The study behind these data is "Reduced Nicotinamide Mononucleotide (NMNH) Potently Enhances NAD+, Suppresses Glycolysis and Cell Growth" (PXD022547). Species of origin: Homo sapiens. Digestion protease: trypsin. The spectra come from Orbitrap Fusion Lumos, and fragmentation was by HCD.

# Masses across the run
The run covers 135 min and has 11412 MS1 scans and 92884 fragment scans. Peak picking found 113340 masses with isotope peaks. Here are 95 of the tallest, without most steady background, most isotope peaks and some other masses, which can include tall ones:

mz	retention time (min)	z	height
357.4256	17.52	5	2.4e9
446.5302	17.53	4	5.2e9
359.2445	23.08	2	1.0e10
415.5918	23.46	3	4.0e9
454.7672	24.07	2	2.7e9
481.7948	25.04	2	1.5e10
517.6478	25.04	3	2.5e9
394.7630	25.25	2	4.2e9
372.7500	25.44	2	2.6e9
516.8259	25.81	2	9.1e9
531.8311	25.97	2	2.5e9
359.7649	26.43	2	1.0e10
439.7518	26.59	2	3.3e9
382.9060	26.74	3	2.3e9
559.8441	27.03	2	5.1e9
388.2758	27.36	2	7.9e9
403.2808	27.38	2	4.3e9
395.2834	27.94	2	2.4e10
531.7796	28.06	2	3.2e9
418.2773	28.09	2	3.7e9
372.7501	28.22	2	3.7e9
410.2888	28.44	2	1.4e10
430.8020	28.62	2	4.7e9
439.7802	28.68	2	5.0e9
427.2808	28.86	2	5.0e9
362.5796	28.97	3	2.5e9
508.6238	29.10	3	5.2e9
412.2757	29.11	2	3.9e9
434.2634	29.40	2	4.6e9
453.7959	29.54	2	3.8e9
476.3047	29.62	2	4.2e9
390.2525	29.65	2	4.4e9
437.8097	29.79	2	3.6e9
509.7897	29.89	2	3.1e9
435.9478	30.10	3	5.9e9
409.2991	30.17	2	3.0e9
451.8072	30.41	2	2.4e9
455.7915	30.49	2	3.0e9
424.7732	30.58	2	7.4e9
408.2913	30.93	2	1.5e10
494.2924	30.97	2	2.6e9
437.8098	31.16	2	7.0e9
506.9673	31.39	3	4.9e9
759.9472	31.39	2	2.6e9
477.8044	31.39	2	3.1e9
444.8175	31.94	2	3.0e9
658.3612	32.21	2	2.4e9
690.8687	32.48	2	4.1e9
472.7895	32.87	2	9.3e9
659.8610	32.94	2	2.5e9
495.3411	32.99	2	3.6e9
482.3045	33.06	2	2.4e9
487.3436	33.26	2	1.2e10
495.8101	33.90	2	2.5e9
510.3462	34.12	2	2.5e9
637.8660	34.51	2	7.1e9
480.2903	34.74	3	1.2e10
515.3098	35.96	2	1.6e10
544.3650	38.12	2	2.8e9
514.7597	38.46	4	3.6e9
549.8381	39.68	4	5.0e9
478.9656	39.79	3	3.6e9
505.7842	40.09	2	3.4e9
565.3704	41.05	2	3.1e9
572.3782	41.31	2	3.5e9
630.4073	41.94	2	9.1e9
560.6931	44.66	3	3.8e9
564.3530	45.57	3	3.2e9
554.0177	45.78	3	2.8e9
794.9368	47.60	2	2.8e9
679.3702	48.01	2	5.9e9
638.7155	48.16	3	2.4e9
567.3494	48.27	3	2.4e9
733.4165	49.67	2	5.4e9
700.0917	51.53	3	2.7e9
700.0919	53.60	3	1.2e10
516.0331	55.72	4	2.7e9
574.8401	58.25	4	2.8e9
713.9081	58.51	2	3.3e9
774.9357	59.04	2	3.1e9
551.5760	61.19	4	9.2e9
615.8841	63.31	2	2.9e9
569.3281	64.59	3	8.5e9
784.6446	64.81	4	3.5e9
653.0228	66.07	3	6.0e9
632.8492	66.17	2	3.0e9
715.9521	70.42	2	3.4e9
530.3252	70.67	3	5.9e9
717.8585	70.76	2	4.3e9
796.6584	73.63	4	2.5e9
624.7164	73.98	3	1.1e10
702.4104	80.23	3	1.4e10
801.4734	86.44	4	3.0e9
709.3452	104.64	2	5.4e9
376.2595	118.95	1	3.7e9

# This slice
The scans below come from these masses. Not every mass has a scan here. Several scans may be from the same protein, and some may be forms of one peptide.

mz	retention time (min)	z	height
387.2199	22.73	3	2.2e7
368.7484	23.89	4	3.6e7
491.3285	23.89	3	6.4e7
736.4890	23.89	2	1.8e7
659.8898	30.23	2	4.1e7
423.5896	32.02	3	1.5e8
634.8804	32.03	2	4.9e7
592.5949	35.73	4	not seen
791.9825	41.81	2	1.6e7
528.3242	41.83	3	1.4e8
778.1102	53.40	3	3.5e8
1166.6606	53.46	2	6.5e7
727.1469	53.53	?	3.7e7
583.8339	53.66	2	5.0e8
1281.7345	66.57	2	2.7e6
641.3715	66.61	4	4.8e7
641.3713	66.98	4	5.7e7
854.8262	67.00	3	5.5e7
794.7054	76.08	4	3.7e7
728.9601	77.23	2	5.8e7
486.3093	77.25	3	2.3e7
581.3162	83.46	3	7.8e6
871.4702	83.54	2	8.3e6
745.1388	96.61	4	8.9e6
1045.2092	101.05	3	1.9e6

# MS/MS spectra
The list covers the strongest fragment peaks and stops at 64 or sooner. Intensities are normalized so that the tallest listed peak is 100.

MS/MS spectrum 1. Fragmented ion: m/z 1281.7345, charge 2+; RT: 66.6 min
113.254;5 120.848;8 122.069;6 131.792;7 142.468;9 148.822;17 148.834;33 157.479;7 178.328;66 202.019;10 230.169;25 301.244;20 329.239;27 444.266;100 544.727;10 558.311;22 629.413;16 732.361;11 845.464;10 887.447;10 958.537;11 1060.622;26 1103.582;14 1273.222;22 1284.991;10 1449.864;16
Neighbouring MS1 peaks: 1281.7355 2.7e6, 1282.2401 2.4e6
Annotation: 444.266 b2; 329.239 b1; 230.169 whole tag; 558.311 b3; 1273.222 prec-NH3^2; 301.244 a1; 629.413 y4; 732.361 b5; 958.537 b7; 845.464 b6
Top hit: [TMT6plex]-VN[Deamidated]NSSLIGVGYTQTLRPGVK[TMT6plex]
Match confidence: highly likely
Competing matches: [TMT6plex]-VNN[Deamidated]SSLIGVGYTQTLRPGVK[TMT6plex] (less likely)
The peaks do not settle the modification site.
From: Non-selective voltage-gated ion channel VDAC2 (VDAC2, P45880)

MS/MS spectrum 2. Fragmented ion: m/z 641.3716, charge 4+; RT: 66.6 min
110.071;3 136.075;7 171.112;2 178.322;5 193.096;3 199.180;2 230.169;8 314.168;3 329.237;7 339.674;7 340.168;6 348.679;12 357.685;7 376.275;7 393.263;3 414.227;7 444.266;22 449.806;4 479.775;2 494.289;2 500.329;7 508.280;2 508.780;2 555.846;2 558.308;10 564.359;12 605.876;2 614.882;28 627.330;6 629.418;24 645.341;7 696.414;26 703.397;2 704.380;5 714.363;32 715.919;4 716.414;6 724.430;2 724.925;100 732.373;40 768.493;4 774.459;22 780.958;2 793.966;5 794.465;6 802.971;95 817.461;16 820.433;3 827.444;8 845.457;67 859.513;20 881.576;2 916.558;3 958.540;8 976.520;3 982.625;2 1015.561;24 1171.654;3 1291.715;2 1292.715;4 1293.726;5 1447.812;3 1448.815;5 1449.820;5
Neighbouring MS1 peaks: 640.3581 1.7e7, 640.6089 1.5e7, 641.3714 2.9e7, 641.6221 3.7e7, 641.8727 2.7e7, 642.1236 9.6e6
Same neutral mass as scan 1, in a different charge state and at about the same time. Shared peaks include that scan's b1, b2, b3, b5, b6, b7 and y4.
Annotation: 724.925 y11^2; 802.971 y13^2; 845.457 b6; 732.373 b5; 714.363 b5-H2O; 614.882 y9^2; 696.414 y10^2; 629.418 y4; 1015.561 b8; 774.459 y12^2; 444.266 b2; 859.513 y14^2; 817.461 a6; 564.359 y8^2; 558.308 b3; 230.169 whole tag; 958.540 b7; 827.444 b6-H2O; 376.275 y1; 329.237 b1; 500.329 y7^2; 645.341 b4; 136.075 immonium Y; 627.330 b4-H2O; 716.414 y11-NH3^2; 794.465 y13-H2O^2 iso1; 704.380 a5; 793.966 y13-H2O^2; 449.806 y6^2; 715.919 y11-H2O^2; 768.493 y5-NH3; 393.263 y5^2; 1171.654 b10; 605.876 y9-H2O^2; 982.625 y7-NH3; 171.112 internal IG; 881.576 y6-NH3; 555.846 y8-NH3^2
Top hit: [TMT6plex]-VN[Deamidated]NSSLIGVGYTQTLRPGVK[TMT6plex]
Match confidence: highly likely
Competing matches: none
From: Non-selective voltage-gated ion channel VDAC2 (VDAC2, P45880)

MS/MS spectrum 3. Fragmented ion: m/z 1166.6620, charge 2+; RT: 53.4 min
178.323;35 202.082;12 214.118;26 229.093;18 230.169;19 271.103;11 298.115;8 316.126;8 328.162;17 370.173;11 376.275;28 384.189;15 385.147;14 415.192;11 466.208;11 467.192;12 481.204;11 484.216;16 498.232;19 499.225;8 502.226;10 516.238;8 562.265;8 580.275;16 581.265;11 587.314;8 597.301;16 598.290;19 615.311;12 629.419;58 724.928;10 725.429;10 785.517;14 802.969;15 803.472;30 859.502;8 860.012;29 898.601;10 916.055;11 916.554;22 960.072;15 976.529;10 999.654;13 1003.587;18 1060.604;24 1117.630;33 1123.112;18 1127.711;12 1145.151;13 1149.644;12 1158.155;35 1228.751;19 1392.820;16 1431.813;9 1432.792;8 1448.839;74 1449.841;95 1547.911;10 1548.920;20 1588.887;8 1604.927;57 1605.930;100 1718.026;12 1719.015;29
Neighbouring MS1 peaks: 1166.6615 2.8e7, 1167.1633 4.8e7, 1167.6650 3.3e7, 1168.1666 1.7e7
Relative to scan 1, this peptide measures about 230.14 Da lighter. Recurring here: that scan's y4. Moved by the same mass: that scan's b2 to 214.118, b3 to 328.162, b5 to 502.226, b6 to 615.311.
Annotation: 1605.930 y13 iso1; 1449.841 y11 iso1; 1448.839 y11; 629.419 y4; 1604.927 y13; 1158.155 prec-NH3^2; 376.275 y1; 214.118 b2; 916.554 y15^2 iso1; 230.169 whole tag; 1228.751 y9; 598.290 b6-NH3; 229.093 internal NN; 328.162 b3; 484.216 b5-H2O; 597.301 b6-H2O; 802.969 y13^2; 785.517 y5; 999.654 y7; 202.082 internal NS; 1718.026 y14; 1127.711 y8; 615.311 b6; 415.192 b4; 916.055 y15^2; 725.429 y11^2 iso1; 502.226 b5; 898.601 y6; 1547.911 y12; 724.928 y11^2; 1431.813 y11-NH3; 316.126 internal NNS; 587.314 a6; 298.115 internal NNS-H2O; 859.502 y14^2
Top hit: VNNSSLIGVGYTQTLRPGVK[TMT6plex]
Match confidence: almost certain
Competing matches: none
From: Non-selective voltage-gated ion channel VDAC2 (VDAC2, P45880)

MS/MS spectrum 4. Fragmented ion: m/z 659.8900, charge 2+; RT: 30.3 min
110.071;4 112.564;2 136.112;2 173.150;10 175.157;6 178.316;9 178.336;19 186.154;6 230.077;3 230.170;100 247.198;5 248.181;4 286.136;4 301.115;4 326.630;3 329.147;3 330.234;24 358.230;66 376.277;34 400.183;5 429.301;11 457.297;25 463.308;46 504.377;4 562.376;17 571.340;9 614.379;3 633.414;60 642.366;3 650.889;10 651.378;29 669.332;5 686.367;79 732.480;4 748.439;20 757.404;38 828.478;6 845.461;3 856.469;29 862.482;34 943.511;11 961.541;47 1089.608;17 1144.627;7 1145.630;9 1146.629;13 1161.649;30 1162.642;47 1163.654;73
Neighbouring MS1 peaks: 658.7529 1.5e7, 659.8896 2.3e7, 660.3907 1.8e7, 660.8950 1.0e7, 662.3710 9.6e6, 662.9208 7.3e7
Annotation: 230.170 whole tag; 686.367 b4; 358.230 b1; 633.414 y4; 463.308 y2; 757.404 b5; 862.482 y6; 376.277 y1; 651.378 prec-NH3^2; 856.469 b6; 457.297 b2; 330.234 a1; 748.439 y5; 562.376 y3; 429.301 a2; 943.511 b7; 650.889 prec-H2O^2; 571.340 b3; 828.478 a6; 400.183 internal VNDA; 301.115 internal NDA; 329.147 internal VND; 230.077 internal ND; 845.461 y6-NH3
Top hit: [TMT6plex]-QVNDAVSK[TMT6plex]
Match confidence: almost certain
Competing matches: none
From: Succinate-semialdehyde dehydrogenase, mitochondrial (ALDH5A1, P51649)

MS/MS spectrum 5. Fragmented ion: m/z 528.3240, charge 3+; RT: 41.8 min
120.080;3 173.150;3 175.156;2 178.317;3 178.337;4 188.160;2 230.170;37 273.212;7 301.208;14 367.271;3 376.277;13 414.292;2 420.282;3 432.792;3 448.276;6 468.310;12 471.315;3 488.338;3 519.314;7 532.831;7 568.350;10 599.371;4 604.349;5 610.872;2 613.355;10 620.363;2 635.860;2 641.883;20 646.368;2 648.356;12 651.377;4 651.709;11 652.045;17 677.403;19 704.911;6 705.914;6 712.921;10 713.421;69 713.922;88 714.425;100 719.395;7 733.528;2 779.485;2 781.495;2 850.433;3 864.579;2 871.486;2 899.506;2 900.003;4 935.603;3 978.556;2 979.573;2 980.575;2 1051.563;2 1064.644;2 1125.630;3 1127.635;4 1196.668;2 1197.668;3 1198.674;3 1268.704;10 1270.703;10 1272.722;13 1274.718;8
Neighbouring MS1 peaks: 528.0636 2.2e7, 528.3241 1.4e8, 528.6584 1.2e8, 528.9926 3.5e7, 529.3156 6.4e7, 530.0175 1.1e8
Annotation: 230.170 whole tag; 641.883 y7^2; 301.208 b1; 376.277 y1; 468.310 y4^2; 648.356 b4; 568.350 y6^2; 273.212 a1; 719.395 b5; 519.314 b3; 532.831 y5^2; 448.276 b2; 604.349 b7^2; 432.792 y3^2; 120.080 immonium F; 850.433 b6; 420.282 a2; 367.271 y2^2; 733.528 y2; 864.579 y3; 620.363 a4
Top hit: [TMT6plex]-AFAEAMK[TMT6plex]K[TMT6plex]
Match confidence: almost certain
Competing matches: none
From: Succinate-semialdehyde dehydrogenase, mitochondrial (ALDH5A1, P51649)

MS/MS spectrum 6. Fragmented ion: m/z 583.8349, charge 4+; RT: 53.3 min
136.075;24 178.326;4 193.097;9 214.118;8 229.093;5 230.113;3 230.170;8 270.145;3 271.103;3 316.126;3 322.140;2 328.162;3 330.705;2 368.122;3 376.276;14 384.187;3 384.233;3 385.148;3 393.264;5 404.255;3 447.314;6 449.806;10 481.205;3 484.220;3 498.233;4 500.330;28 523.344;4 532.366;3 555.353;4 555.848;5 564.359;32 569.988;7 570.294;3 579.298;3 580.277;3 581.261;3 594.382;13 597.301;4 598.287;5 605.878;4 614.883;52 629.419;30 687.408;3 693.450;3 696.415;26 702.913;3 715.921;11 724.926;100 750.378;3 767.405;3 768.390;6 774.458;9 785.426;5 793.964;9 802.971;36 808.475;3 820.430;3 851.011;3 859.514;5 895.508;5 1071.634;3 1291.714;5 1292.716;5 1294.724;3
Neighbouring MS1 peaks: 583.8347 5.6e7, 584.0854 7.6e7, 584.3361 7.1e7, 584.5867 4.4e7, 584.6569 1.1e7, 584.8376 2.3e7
The same neutral mass as scan 3, at another charge and at about the same time. Shared peaks include that scan's b2, b3, y1, y4, y11^2, y13^2 and y14^2.
Annotation: 724.926 y11^2; 614.883 y9^2; 802.971 y13^2; 564.359 y8^2; 629.419 y4; 500.330 y7^2; 696.415 y10^2; 136.075 immonium Y; 376.276 y1; 715.921 y11-H2O^2; 449.806 y6^2; 793.964 y13-H2O^2; 774.458 y12^2; 230.170 whole tag; 214.118 b2; 768.390 b8-NH3; 598.287 b6-NH3; 555.848 y8-NH3^2; 859.514 y14^2; 393.264 y5^2; 229.093 internal NN; 605.878 y9-H2O^2; 555.353 y8-H2O^2; 597.301 b6-H2O; 230.113 internal TQ; 316.126 internal NNS; 687.408 y10-H2O^2; 328.162 b3; 484.220 b5-H2O; 767.405 b8-H2O; 532.366 y3; 322.140 internal GYT
Top hit: VNNSSLIGVGYTQTLRPGVK[TMT6plex]
Match confidence: almost certain
Competing matches: none
From: Non-selective voltage-gated ion channel VDAC2 (VDAC2, P45880)

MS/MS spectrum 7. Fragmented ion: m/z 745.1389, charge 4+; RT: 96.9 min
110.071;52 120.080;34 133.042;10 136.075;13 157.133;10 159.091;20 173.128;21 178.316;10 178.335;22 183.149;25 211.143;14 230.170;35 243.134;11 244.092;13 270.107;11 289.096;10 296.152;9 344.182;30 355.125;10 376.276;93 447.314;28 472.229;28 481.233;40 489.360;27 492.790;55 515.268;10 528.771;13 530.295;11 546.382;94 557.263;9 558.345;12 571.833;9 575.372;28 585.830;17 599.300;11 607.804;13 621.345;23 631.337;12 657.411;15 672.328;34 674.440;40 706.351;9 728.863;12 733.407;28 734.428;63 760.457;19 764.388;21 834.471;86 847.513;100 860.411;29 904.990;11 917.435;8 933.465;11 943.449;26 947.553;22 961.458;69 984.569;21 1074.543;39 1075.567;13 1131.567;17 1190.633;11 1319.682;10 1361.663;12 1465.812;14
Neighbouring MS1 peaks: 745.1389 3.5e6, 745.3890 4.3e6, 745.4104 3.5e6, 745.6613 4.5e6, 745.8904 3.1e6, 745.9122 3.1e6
Annotation: 546.382 y3; 376.276 y1; 834.471 y5; 961.458 b6; 674.440 y4; 1074.543 b7; 230.170 whole tag; 344.182 internal TEI; 860.411 b5; 489.360 y2; 943.449 b6-H2O; 947.553 y6; 159.091 immonium W; 1131.567 b8; 657.411 y4-NH3; 1361.663 b10; 631.337 b3; 530.295 b2; 1190.633 y8; 933.465 a6; 1319.682 y9; 133.042 immonium C(cam)
Top hit: [TMT6plex]-WNTDNTLGTEIAIEDQIC[Carbamidomethyl]QGLK[TMT6plex]
Match confidence: almost certain
Competing matches: none
From: Non-selective voltage-gated ion channel VDAC2 (VDAC2, P45880)

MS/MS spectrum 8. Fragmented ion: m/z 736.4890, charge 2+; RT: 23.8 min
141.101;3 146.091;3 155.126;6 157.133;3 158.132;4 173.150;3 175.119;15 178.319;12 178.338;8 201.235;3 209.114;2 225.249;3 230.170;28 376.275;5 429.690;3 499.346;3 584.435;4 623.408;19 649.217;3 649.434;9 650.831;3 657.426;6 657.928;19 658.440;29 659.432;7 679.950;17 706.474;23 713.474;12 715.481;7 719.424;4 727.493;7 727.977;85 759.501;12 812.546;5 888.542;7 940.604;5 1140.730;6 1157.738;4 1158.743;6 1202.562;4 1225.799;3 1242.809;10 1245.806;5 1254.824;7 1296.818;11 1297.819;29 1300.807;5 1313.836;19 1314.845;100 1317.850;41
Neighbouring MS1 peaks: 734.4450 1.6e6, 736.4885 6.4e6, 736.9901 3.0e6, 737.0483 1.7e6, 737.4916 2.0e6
Annotation: 727.977 prec-NH3^2; 230.170 whole tag; 623.408 y6^2; 679.950 y7^2; 175.119 y1; 713.474 b4; 759.501 y4; 649.434 b7^2; 888.542 y5; 727.493 prec-H2O^2; 1245.806 y6; 812.546 b5; 940.604 b6; 584.435 b3
Top hit: IIK[TMT6plex]EVQK[TMT6plex]R
Match confidence: almost certain
Competing matches: none
From: FACT complex subunit SPT16 (SUPT16H, Q9Y5B9)

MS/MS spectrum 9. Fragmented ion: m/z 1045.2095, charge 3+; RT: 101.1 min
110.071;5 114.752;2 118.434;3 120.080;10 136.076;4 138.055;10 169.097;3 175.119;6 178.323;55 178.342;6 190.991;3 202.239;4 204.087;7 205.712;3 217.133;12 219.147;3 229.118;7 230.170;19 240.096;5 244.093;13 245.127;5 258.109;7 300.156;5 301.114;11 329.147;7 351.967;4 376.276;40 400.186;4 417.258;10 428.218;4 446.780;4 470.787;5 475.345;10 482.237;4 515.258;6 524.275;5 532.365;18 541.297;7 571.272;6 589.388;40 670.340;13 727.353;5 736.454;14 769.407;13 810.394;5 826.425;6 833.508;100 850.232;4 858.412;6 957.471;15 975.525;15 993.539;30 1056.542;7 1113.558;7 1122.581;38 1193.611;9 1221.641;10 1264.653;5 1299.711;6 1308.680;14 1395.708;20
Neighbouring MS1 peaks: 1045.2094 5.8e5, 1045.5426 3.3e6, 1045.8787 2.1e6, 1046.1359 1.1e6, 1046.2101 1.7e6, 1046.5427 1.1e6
Annotation: 833.508 y6; 376.276 y1; 589.388 y4; 1122.581 y8; 993.539 y7; 1395.708 y11; 230.170 whole tag; 532.365 y3; 957.471 b9; 1308.680 y10; 736.454 y5; 670.340 b6; 769.407 b7; 244.093 internal NE; 217.133 internal PF-CO; 301.114 internal NEG; 1221.641 y9; 475.345 y2; 120.080 immonium F; 417.258 y6^2; 258.109 internal EQ; 541.297 b5; 229.118 internal EV; 1113.558 b11; 329.147 internal AEQ; 1056.542 b10; 826.425 b8; 240.096 internal EQ-H2O; 524.275 b5-NH3; 245.127 internal PF; 300.156 b3; 400.186 internal GVNE; 428.218 b4
Top hit: VAEQLEVGMVGVNEGLISSVEC[Carbamidomethyl]PFGGVK[TMT6plex]
Match confidence: almost certain
Competing matches: none
From: Succinate-semialdehyde dehydrogenase, mitochondrial (ALDH5A1, P51649)

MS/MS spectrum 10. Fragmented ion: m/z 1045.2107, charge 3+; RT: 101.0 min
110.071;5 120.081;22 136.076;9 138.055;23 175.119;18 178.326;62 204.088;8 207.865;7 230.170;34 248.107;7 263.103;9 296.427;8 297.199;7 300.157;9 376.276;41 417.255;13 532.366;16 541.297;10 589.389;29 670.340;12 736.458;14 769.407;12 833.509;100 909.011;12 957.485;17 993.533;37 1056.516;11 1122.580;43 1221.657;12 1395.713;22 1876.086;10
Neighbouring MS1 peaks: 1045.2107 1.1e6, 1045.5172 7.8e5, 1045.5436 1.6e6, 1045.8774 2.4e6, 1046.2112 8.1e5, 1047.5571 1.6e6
The same precursor as scan 9 and at about the same time. Shared peaks include scan 9's y4, y5, y6, y6^2, y7, y8, y9 and y11.
Annotation: 833.509 y6; 1122.580 y8; 376.276 y1; 993.533 y7; 230.170 whole tag; 589.389 y4; 120.081 immonium F; 1395.713 y11; 957.485 b9; 532.366 y3; 736.458 y5; 417.255 y6^2; 769.407 b7; 1221.657 y9; 670.340 b6; 541.297 b5; 300.157 b3
Top hit: VAEQLEVGMVGVNEGLISSVEC[Carbamidomethyl]PFGGVK[TMT6plex]
Match confidence: almost certain
Competing matches: none
From: Succinate-semialdehyde dehydrogenase, mitochondrial (ALDH5A1, P51649)

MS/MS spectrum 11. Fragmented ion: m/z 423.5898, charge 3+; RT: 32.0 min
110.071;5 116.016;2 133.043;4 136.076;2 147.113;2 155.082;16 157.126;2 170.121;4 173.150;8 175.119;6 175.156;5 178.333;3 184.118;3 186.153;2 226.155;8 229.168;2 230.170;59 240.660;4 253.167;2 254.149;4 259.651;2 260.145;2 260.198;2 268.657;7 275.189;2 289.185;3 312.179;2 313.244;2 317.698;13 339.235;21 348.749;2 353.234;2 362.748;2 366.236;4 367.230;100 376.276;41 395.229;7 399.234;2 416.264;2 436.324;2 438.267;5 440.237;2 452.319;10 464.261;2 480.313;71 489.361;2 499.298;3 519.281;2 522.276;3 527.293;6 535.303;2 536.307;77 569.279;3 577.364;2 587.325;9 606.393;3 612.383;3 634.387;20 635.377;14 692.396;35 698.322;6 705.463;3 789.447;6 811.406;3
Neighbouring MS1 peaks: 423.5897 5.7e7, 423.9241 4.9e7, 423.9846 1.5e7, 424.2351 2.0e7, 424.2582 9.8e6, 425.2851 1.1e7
Annotation: 367.230 b1; 536.307 y2; 480.313 b2; 230.170 whole tag; 376.276 y1; 692.396 y4; 339.235 a1; 634.387 b4; 155.082 internal PG; 635.377 y3; 317.698 b4^2; 452.319 a2; 395.229 y5^2; 268.657 y2^2; 789.447 y5; 110.071 immonium H; 133.043 immonium C(cam); 254.149 internal PGV; 240.660 b2^2; 289.185 b3^2; 184.118 b1^2; 606.393 a4; 519.281 y2-NH3; 260.145 y2-NH3^2; 577.364 b3
Top hit: [TMT6plex]-HLPGVC[Carbamidomethyl]K[TMT6plex]
Match confidence: almost certain
Competing matches: none
From: Serine/threonine-protein phosphatase PGAM5, mitochondrial (PGAM5, Q96HS1)

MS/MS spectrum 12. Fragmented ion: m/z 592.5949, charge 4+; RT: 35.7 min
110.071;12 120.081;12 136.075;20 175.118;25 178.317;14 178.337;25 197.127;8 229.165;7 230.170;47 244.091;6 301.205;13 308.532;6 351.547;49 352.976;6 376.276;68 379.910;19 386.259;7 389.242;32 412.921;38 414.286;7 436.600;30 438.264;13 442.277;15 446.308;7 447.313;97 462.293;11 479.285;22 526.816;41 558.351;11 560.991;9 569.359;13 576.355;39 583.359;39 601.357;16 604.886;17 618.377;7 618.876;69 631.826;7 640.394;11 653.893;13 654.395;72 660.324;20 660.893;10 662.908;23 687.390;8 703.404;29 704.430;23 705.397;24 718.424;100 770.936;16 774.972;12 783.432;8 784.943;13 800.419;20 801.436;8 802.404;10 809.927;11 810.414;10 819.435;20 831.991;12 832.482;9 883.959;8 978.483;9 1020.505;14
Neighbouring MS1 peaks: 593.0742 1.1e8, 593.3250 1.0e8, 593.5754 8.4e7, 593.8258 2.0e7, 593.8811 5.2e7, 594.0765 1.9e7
Annotation: 718.424 b9^2; 447.313 y2; 654.395 b8^2; 618.876 b7^2; 376.276 y1; 351.547 b5^3; 230.170 whole tag; 526.816 b5^2; 583.359 b6^2; 576.355 y3; 412.921 b7^3; 389.242 b6^3; 436.600 b8^3; 705.397 y4; 479.285 b9^3; 819.435 y5; 601.357 y12^3; 438.264 b2; 301.205 b1; 774.972 b10^2; 110.071 immonium H; 831.991 b11^2; 462.293 b4^2; 801.436 y5-H2O; 687.390 y4-H2O; 244.091 internal NE; 308.532 b4^3
Top hit: [TMT6plex]-AHQK[TMT6plex]ELAAQLNEEAK[TMT6plex]
Match confidence: almost certain
Competing matches: none
From: FACT complex subunit SPT16 (SUPT16H, Q9Y5B9)

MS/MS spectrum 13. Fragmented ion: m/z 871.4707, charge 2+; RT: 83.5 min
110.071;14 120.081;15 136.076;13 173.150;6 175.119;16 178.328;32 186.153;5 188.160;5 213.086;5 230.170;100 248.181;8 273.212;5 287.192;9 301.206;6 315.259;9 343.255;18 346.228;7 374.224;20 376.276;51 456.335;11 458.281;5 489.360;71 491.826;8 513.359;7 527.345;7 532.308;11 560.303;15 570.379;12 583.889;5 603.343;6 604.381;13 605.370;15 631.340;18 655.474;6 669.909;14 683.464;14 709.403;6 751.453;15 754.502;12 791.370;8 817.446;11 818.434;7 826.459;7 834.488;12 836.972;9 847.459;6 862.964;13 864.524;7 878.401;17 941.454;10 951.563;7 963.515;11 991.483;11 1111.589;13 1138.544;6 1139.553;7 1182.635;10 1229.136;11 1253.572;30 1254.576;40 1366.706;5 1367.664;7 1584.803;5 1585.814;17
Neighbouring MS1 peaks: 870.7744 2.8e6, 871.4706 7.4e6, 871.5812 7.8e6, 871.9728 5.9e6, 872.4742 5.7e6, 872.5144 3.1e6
Annotation: 230.170 whole tag; 489.360 y2; 376.276 y1; 1254.576 b9 iso1; 1253.572 b9; 374.224 b2; 631.340 b4; 878.401 b6; 560.303 b3; 751.453 y4; 120.081 immonium F; 862.964 prec-NH3^2; 604.381 y3; 1111.589 y7; 991.483 b7; 532.308 a3; 1182.635 y8; 287.192 b1; 791.370 b5; 951.563 y6; 1139.553 b8 iso1; 346.228 a2; 864.524 y5; 603.343 a4; 1138.544 b8
Top hit: [TMT6plex]-GSWAC[Carbamidomethyl]SIFDLK[TMT6plex]
Match confidence: almost certain
Competing matches: none
From: Dedicator of cytokinesis protein 7 (DOCK7, Q96N67)

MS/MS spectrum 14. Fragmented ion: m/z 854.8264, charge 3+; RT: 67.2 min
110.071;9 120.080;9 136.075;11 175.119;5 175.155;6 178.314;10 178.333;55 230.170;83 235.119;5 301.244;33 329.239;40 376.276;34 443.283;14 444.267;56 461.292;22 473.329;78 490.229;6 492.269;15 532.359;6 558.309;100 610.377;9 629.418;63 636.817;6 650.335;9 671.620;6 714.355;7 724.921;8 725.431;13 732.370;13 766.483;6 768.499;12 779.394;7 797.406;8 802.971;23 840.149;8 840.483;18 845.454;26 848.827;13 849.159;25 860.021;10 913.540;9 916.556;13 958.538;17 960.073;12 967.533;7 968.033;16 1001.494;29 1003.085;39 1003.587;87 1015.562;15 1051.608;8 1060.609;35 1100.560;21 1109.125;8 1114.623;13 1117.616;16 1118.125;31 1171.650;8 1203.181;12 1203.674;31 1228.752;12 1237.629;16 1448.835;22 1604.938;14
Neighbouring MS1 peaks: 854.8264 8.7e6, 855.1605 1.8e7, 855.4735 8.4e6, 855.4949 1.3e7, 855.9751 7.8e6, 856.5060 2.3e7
Same neutral mass as scan 2, in a different charge state. A modification may sit on another residue here, which would move the fragments between the two sites. Shared peaks include scan 2's b6, b7, b8, b10, y1, y4, y11^2 and y13^2.
Annotation: 558.309 b3; 1003.587 y17^2 iso1; 230.170 whole tag; 629.418 y4; 329.239 b1; 1003.085 y17^2; 1060.609 y18^2; 376.276 y1; 301.244 a1; 1118.125 y19^2 iso1; 845.454 b6; 849.159 prec-NH3^3; 802.971 y13^2; 1448.835 y11; 958.538 b7; 1117.616 y19^2; 1015.562 b8; 443.283 b2; 1604.938 y13; 732.370 b5; 1114.623 b9; 848.827 prec-H2O^3; 1228.752 y9; 768.499 y5-NH3; 136.075 immonium Y; 724.921 y11^2; 1109.125 y19-NH3^2; 1171.650 b10; 1051.608 y18-H2O^2; 714.355 b5-H2O; 967.533 b16^2; 532.359 y3
Top hit: [TMT6plex]-VNN[Deamidated]SSLIGVGYTQTLRPGVK[TMT6plex]
Match confidence: more likely than not
Competing matches: [TMT6plex]-VN[Deamidated]NSSLIGVGYTQTLRPGVK[TMT6plex] (less likely)
The peaks do not settle the modification site.
From: Non-selective voltage-gated ion channel VDAC2 (VDAC2, P45880)

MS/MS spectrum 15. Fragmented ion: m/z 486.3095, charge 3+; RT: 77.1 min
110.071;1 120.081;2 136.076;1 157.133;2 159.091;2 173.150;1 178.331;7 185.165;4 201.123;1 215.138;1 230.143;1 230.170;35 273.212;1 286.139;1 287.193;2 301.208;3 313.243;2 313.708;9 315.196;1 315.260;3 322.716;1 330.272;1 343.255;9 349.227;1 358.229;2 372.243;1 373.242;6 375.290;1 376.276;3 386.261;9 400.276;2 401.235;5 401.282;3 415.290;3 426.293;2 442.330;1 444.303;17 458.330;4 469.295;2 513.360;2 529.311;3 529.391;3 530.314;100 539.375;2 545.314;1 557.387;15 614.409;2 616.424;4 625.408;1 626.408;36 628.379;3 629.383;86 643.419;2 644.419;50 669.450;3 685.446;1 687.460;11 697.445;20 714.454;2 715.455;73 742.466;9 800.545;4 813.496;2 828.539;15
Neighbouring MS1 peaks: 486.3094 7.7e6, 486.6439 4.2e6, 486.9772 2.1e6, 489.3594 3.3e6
Annotation: 530.314 y3; 629.383 y4; 715.455 b5; 644.419 b4; 626.408 b4-H2O; 230.170 whole tag; 697.445 b5-H2O; 444.303 b2; 828.539 b6; 557.387 b3; 687.460 a5; 343.255 b1; 742.466 y5; 800.545 a6; 616.424 a4; 315.260 a1; 415.290 y2-H2O; 529.391 a3; 376.276 y1; 813.496 y6; 426.293 b2-H2O; 539.375 b3-H2O; 201.123 internal LS; 315.196 y4^2; 215.138 internal TL
Top hit: [TMT6plex]-LTLSALVD[Dehydrated]GK[TMT6plex]
Match confidence: highly likely
Competing matches: none
From: Non-selective voltage-gated ion channel VDAC2 (VDAC2, P45880)

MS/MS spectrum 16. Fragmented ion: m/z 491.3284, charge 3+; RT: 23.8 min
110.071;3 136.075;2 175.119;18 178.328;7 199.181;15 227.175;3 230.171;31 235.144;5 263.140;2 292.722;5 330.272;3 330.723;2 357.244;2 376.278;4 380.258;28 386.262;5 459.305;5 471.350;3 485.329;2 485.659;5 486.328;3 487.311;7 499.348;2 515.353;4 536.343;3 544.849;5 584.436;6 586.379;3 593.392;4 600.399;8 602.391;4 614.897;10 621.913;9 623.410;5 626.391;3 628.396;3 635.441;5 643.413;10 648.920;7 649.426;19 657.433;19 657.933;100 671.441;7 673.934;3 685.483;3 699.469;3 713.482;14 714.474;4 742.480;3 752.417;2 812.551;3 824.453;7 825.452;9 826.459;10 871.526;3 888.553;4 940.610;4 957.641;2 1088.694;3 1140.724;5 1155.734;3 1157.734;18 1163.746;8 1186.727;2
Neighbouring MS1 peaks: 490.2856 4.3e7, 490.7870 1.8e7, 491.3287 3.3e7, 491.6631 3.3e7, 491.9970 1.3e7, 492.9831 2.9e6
The same neutral mass as scan 8, in a different charge state and at about the same time. Recurring here: scan 8's b3, b4, b5, b6, y1, y5 and y6^2.
Annotation: 230.171 whole tag; 380.258 y4^2; 175.119 y1; 199.181 a2; 713.482 b4; 643.413 y3-NH3; 614.897 y6-NH3^2; 600.399 internal IK[TMT6plex]E; 671.441 y7-NH3^2; 584.436 b3; 292.722 b3^2; 485.659 prec-NH3^3; 623.410 y6^2; 515.353 y2-NH3; 888.553 y5; 940.610 b6; 742.480 y4-NH3; 812.551 b5; 685.483 a4; 586.379 internal K[TMT6plex]EV; 871.526 y5-NH3; 699.469 internal IK[TMT6plex]EV; 227.175 b2; 485.329 prec-H2O^3; 357.244 b4^2; 330.723 y3^2
Top hit: IIK[TMT6plex]EVQK[TMT6plex]R
Match confidence: almost certain
Competing matches: none
From: FACT complex subunit SPT16 (SUPT16H, Q9Y5B9)

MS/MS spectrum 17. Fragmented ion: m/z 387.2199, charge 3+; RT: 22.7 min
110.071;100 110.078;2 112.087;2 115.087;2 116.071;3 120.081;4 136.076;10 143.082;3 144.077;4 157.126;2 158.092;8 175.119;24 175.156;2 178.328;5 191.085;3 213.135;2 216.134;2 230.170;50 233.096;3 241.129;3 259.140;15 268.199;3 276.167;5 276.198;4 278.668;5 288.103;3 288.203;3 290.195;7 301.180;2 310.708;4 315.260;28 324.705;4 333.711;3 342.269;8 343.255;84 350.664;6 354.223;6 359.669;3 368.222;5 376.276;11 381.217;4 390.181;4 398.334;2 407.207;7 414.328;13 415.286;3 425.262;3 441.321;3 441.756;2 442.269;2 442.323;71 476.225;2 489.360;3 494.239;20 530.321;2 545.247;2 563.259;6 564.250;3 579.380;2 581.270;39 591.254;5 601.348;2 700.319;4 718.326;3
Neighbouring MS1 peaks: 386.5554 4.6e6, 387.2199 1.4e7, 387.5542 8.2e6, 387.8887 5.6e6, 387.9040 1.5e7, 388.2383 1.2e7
Annotation: 110.071 immonium H; 343.255 b1; 442.323 b2; 230.170 whole tag; 581.270 y5; 315.260 a1; 175.119 y1; 494.239 y4; 259.140 y2-NH3; 414.328 a2; 158.092 y1-NH3; 407.207 y3; 290.195 b3^2; 563.259 y5-H2O; 350.664 y6-H2O^2; 276.167 y2; 368.222 b5-H2O^2; 390.181 y3-NH3; 324.705 b4-H2O^2; 700.319 y6-H2O; 381.217 prec-H2O^3; 718.326 y6; 333.711 b4^2; 359.669 y6^2; 564.250 y5-NH3; 233.096 internal MT; 579.380 b3; 112.087 immonium R-NH3; 476.225 y4-H2O
Top hit: [TMT6plex]-IVHSSMTR
Match confidence: almost certain
Competing matches: none
From: Serine/threonine-protein phosphatase PGAM5, mitochondrial (PGAM5, Q96HS1)

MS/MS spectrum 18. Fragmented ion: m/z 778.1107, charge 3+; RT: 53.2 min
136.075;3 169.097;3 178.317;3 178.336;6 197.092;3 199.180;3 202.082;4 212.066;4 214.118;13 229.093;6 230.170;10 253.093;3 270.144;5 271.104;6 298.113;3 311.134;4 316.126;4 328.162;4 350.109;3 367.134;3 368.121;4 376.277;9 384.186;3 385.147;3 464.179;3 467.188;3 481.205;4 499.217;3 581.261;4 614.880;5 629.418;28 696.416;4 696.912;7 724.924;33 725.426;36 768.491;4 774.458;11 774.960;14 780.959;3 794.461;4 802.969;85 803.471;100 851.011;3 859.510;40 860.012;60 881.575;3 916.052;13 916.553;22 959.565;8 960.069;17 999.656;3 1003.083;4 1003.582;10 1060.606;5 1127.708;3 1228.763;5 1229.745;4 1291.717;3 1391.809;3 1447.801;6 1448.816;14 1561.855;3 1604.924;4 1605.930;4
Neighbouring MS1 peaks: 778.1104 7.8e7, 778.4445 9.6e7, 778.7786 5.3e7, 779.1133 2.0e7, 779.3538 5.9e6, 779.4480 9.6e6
The same neutral mass as scan 6, in a different charge state and at about the same time. Recurring here: scan 6's y1, y4, y9^2, y10^2, y11^2, y12^2, y13^2 and y14^2.
Annotation: 803.471 y13^2 iso1; 802.969 y13^2; 860.012 y14^2 iso1; 859.510 y14^2; 725.426 y11^2 iso1; 724.924 y11^2; 629.418 y4; 916.553 y15^2 iso1; 774.960 y12^2 iso1; 214.118 b2; 916.052 y15^2; 774.458 y12^2; 230.170 whole tag; 1003.582 y17^2 iso1; 376.277 y1; 959.565 y16^2; 696.912 y10^2 iso1; 229.093 internal NN; 614.880 y9^2; 1228.763 y9; 768.491 y5-NH3; 696.416 y10^2; 1003.083 y17^2; 202.082 internal NS; 316.126 internal NNS; 1605.930 y13 iso1; 794.461 y13-NH3^2; 311.134 b3-NH3; 328.162 b3; 1604.924 y13; 999.656 y7; 197.092 b2-NH3; 1127.708 y8; 136.075 immonium Y; 881.575 y6-NH3; 298.113 internal NNS-H2O; 1391.809 y10
Top hit: VNNSSLIGVGYTQTLRPGVK[TMT6plex]
Match confidence: almost certain
Competing matches: none
From: Non-selective voltage-gated ion channel VDAC2 (VDAC2, P45880)

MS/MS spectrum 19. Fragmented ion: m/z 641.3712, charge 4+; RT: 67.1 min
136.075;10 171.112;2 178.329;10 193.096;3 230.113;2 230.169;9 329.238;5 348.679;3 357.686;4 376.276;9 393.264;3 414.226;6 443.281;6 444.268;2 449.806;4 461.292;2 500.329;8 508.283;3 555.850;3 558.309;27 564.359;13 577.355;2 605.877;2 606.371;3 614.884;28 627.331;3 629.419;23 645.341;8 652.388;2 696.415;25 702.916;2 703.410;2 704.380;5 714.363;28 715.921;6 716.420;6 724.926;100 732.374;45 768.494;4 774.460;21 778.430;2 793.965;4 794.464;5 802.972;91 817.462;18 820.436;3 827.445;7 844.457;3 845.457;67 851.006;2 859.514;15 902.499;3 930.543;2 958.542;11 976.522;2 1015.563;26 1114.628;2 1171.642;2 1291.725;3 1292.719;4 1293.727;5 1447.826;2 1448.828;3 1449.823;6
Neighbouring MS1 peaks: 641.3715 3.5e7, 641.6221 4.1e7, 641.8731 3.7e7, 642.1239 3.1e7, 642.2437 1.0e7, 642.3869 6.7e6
Same neutral mass as scan 1, in a different charge state. A modification may sit on another residue here, which would move the fragments between the two sites. Shared peaks include that scan's b1, b3, b5, b6, b7 and y4.
Annotation: 724.926 y11^2; 802.972 y13^2; 845.457 b6; 732.374 b5; 614.884 y9^2; 714.363 b5-H2O; 558.309 b3; 1015.563 b8; 696.415 y10^2; 629.419 y4; 774.460 y12^2; 817.462 a6; 859.514 y14^2; 564.359 y8^2; 958.542 b7; 136.075 immonium Y; 376.276 y1; 230.169 whole tag; 500.329 y7^2; 645.341 b4; 827.445 b6-H2O; 716.420 y11-H2O^2 iso1; 443.281 b2; 715.921 y11-H2O^2; 794.464 y13-NH3^2; 704.380 a5; 329.238 b1; 768.494 y5-NH3; 449.806 y6^2; 793.965 y13-H2O^2; 627.331 b4-H2O; 606.371 y9-NH3^2; 555.850 y8-NH3^2; 393.264 y5^2; 1114.628 b9; 171.112 internal IG; 230.113 internal TQ; 851.006 y14-NH3^2; 605.877 y9-H2O^2; 930.543 a7
Top hit: [TMT6plex]-VNN[Deamidated]SSLIGVGYTQTLRPGVK[TMT6plex]
Match confidence: more likely than not
Competing matches: [TMT6plex]-VN[Deamidated]NSSLIGVGYTQTLRPGVK[TMT6plex] (less likely)
The peaks do not settle the modification site.
From: Non-selective voltage-gated ion channel VDAC2 (VDAC2, P45880)

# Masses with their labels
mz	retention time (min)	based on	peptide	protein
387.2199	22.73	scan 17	[TMT6plex]-IVHSSMTR	PGAM5
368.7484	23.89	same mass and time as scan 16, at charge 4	IIK[TMT6plex]EVQK[TMT6plex]R	SUPT16H
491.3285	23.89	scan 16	IIK[TMT6plex]EVQK[TMT6plex]R	SUPT16H
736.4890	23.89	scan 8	IIK[TMT6plex]EVQK[TMT6plex]R	SUPT16H
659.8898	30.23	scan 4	[TMT6plex]-QVNDAVSK[TMT6plex]	ALDH5A1
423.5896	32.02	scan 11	[TMT6plex]-HLPGVC[Carbamidomethyl]K[TMT6plex]	PGAM5
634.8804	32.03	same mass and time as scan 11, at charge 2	[TMT6plex]-HLPGVC[Carbamidomethyl]K[TMT6plex]	PGAM5
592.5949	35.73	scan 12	[TMT6plex]-AHQK[TMT6plex]ELAAQLNEEAK[TMT6plex]	SUPT16H
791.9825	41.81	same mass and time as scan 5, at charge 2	[TMT6plex]-AFAEAMK[TMT6plex]K[TMT6plex]	ALDH5A1
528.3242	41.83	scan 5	[TMT6plex]-AFAEAMK[TMT6plex]K[TMT6plex]	ALDH5A1
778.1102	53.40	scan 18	VNNSSLIGVGYTQTLRPGVK[TMT6plex]	VDAC2
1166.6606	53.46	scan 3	VNNSSLIGVGYTQTLRPGVK[TMT6plex]	VDAC2
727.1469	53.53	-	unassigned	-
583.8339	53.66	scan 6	VNNSSLIGVGYTQTLRPGVK[TMT6plex]	VDAC2
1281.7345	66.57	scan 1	[TMT6plex]-VN[Deamidated]NSSLIGVGYTQTLRPGVK[TMT6plex] (site uncertain)	VDAC2
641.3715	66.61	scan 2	[TMT6plex]-VN[Deamidated]NSSLIGVGYTQTLRPGVK[TMT6plex]	VDAC2
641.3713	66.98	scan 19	[TMT6plex]-VNN[Deamidated]SSLIGVGYTQTLRPGVK[TMT6plex] (site uncertain)	VDAC2
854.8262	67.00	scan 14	[TMT6plex]-VNN[Deamidated]SSLIGVGYTQTLRPGVK[TMT6plex] (site uncertain)	VDAC2
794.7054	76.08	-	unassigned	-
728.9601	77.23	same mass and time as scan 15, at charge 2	[TMT6plex]-LTLSALVD[Dehydrated]GK[TMT6plex]	VDAC2
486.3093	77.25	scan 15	[TMT6plex]-LTLSALVD[Dehydrated]GK[TMT6plex]	VDAC2
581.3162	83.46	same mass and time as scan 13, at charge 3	[TMT6plex]-GSWAC[Carbamidomethyl]SIFDLK[TMT6plex]	DOCK7
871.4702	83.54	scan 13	[TMT6plex]-GSWAC[Carbamidomethyl]SIFDLK[TMT6plex]	DOCK7
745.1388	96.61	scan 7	[TMT6plex]-WNTDNTLGTEIAIEDQIC[Carbamidomethyl]QGLK[TMT6plex]	VDAC2
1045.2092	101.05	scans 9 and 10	VAEQLEVGMVGVNEGLISSVEC[Carbamidomethyl]PFGGVK[TMT6plex]	ALDH5A1

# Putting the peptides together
- Scans 1, 2, 3, 6, 7, 14, 15, 18 and 19: 3 peptides of Non-selective voltage-gated ion channel VDAC2 (VDAC2, P45880). These scans cover residues 86-107 and 248-277 of its 294 residues.
- Scans 4, 5, 9 and 10: 3 peptides of Succinate-semialdehyde dehydrogenase, mitochondrial (ALDH5A1, P51649). These scans cover residues 359-366, 395-402 and 481-508 of its 535 residues.
- Scans 8, 12 and 16: 2 peptides of FACT complex subunit SPT16 (SUPT16H, Q9Y5B9). These scans cover residues 476-490 and 624-631 of its 1047 residues.
- Scans 11 and 17: 2 peptides of Serine/threonine-protein phosphatase PGAM5, mitochondrial (PGAM5, Q96HS1). These scans cover residues 145-152 and 163-169 of its 289 residues.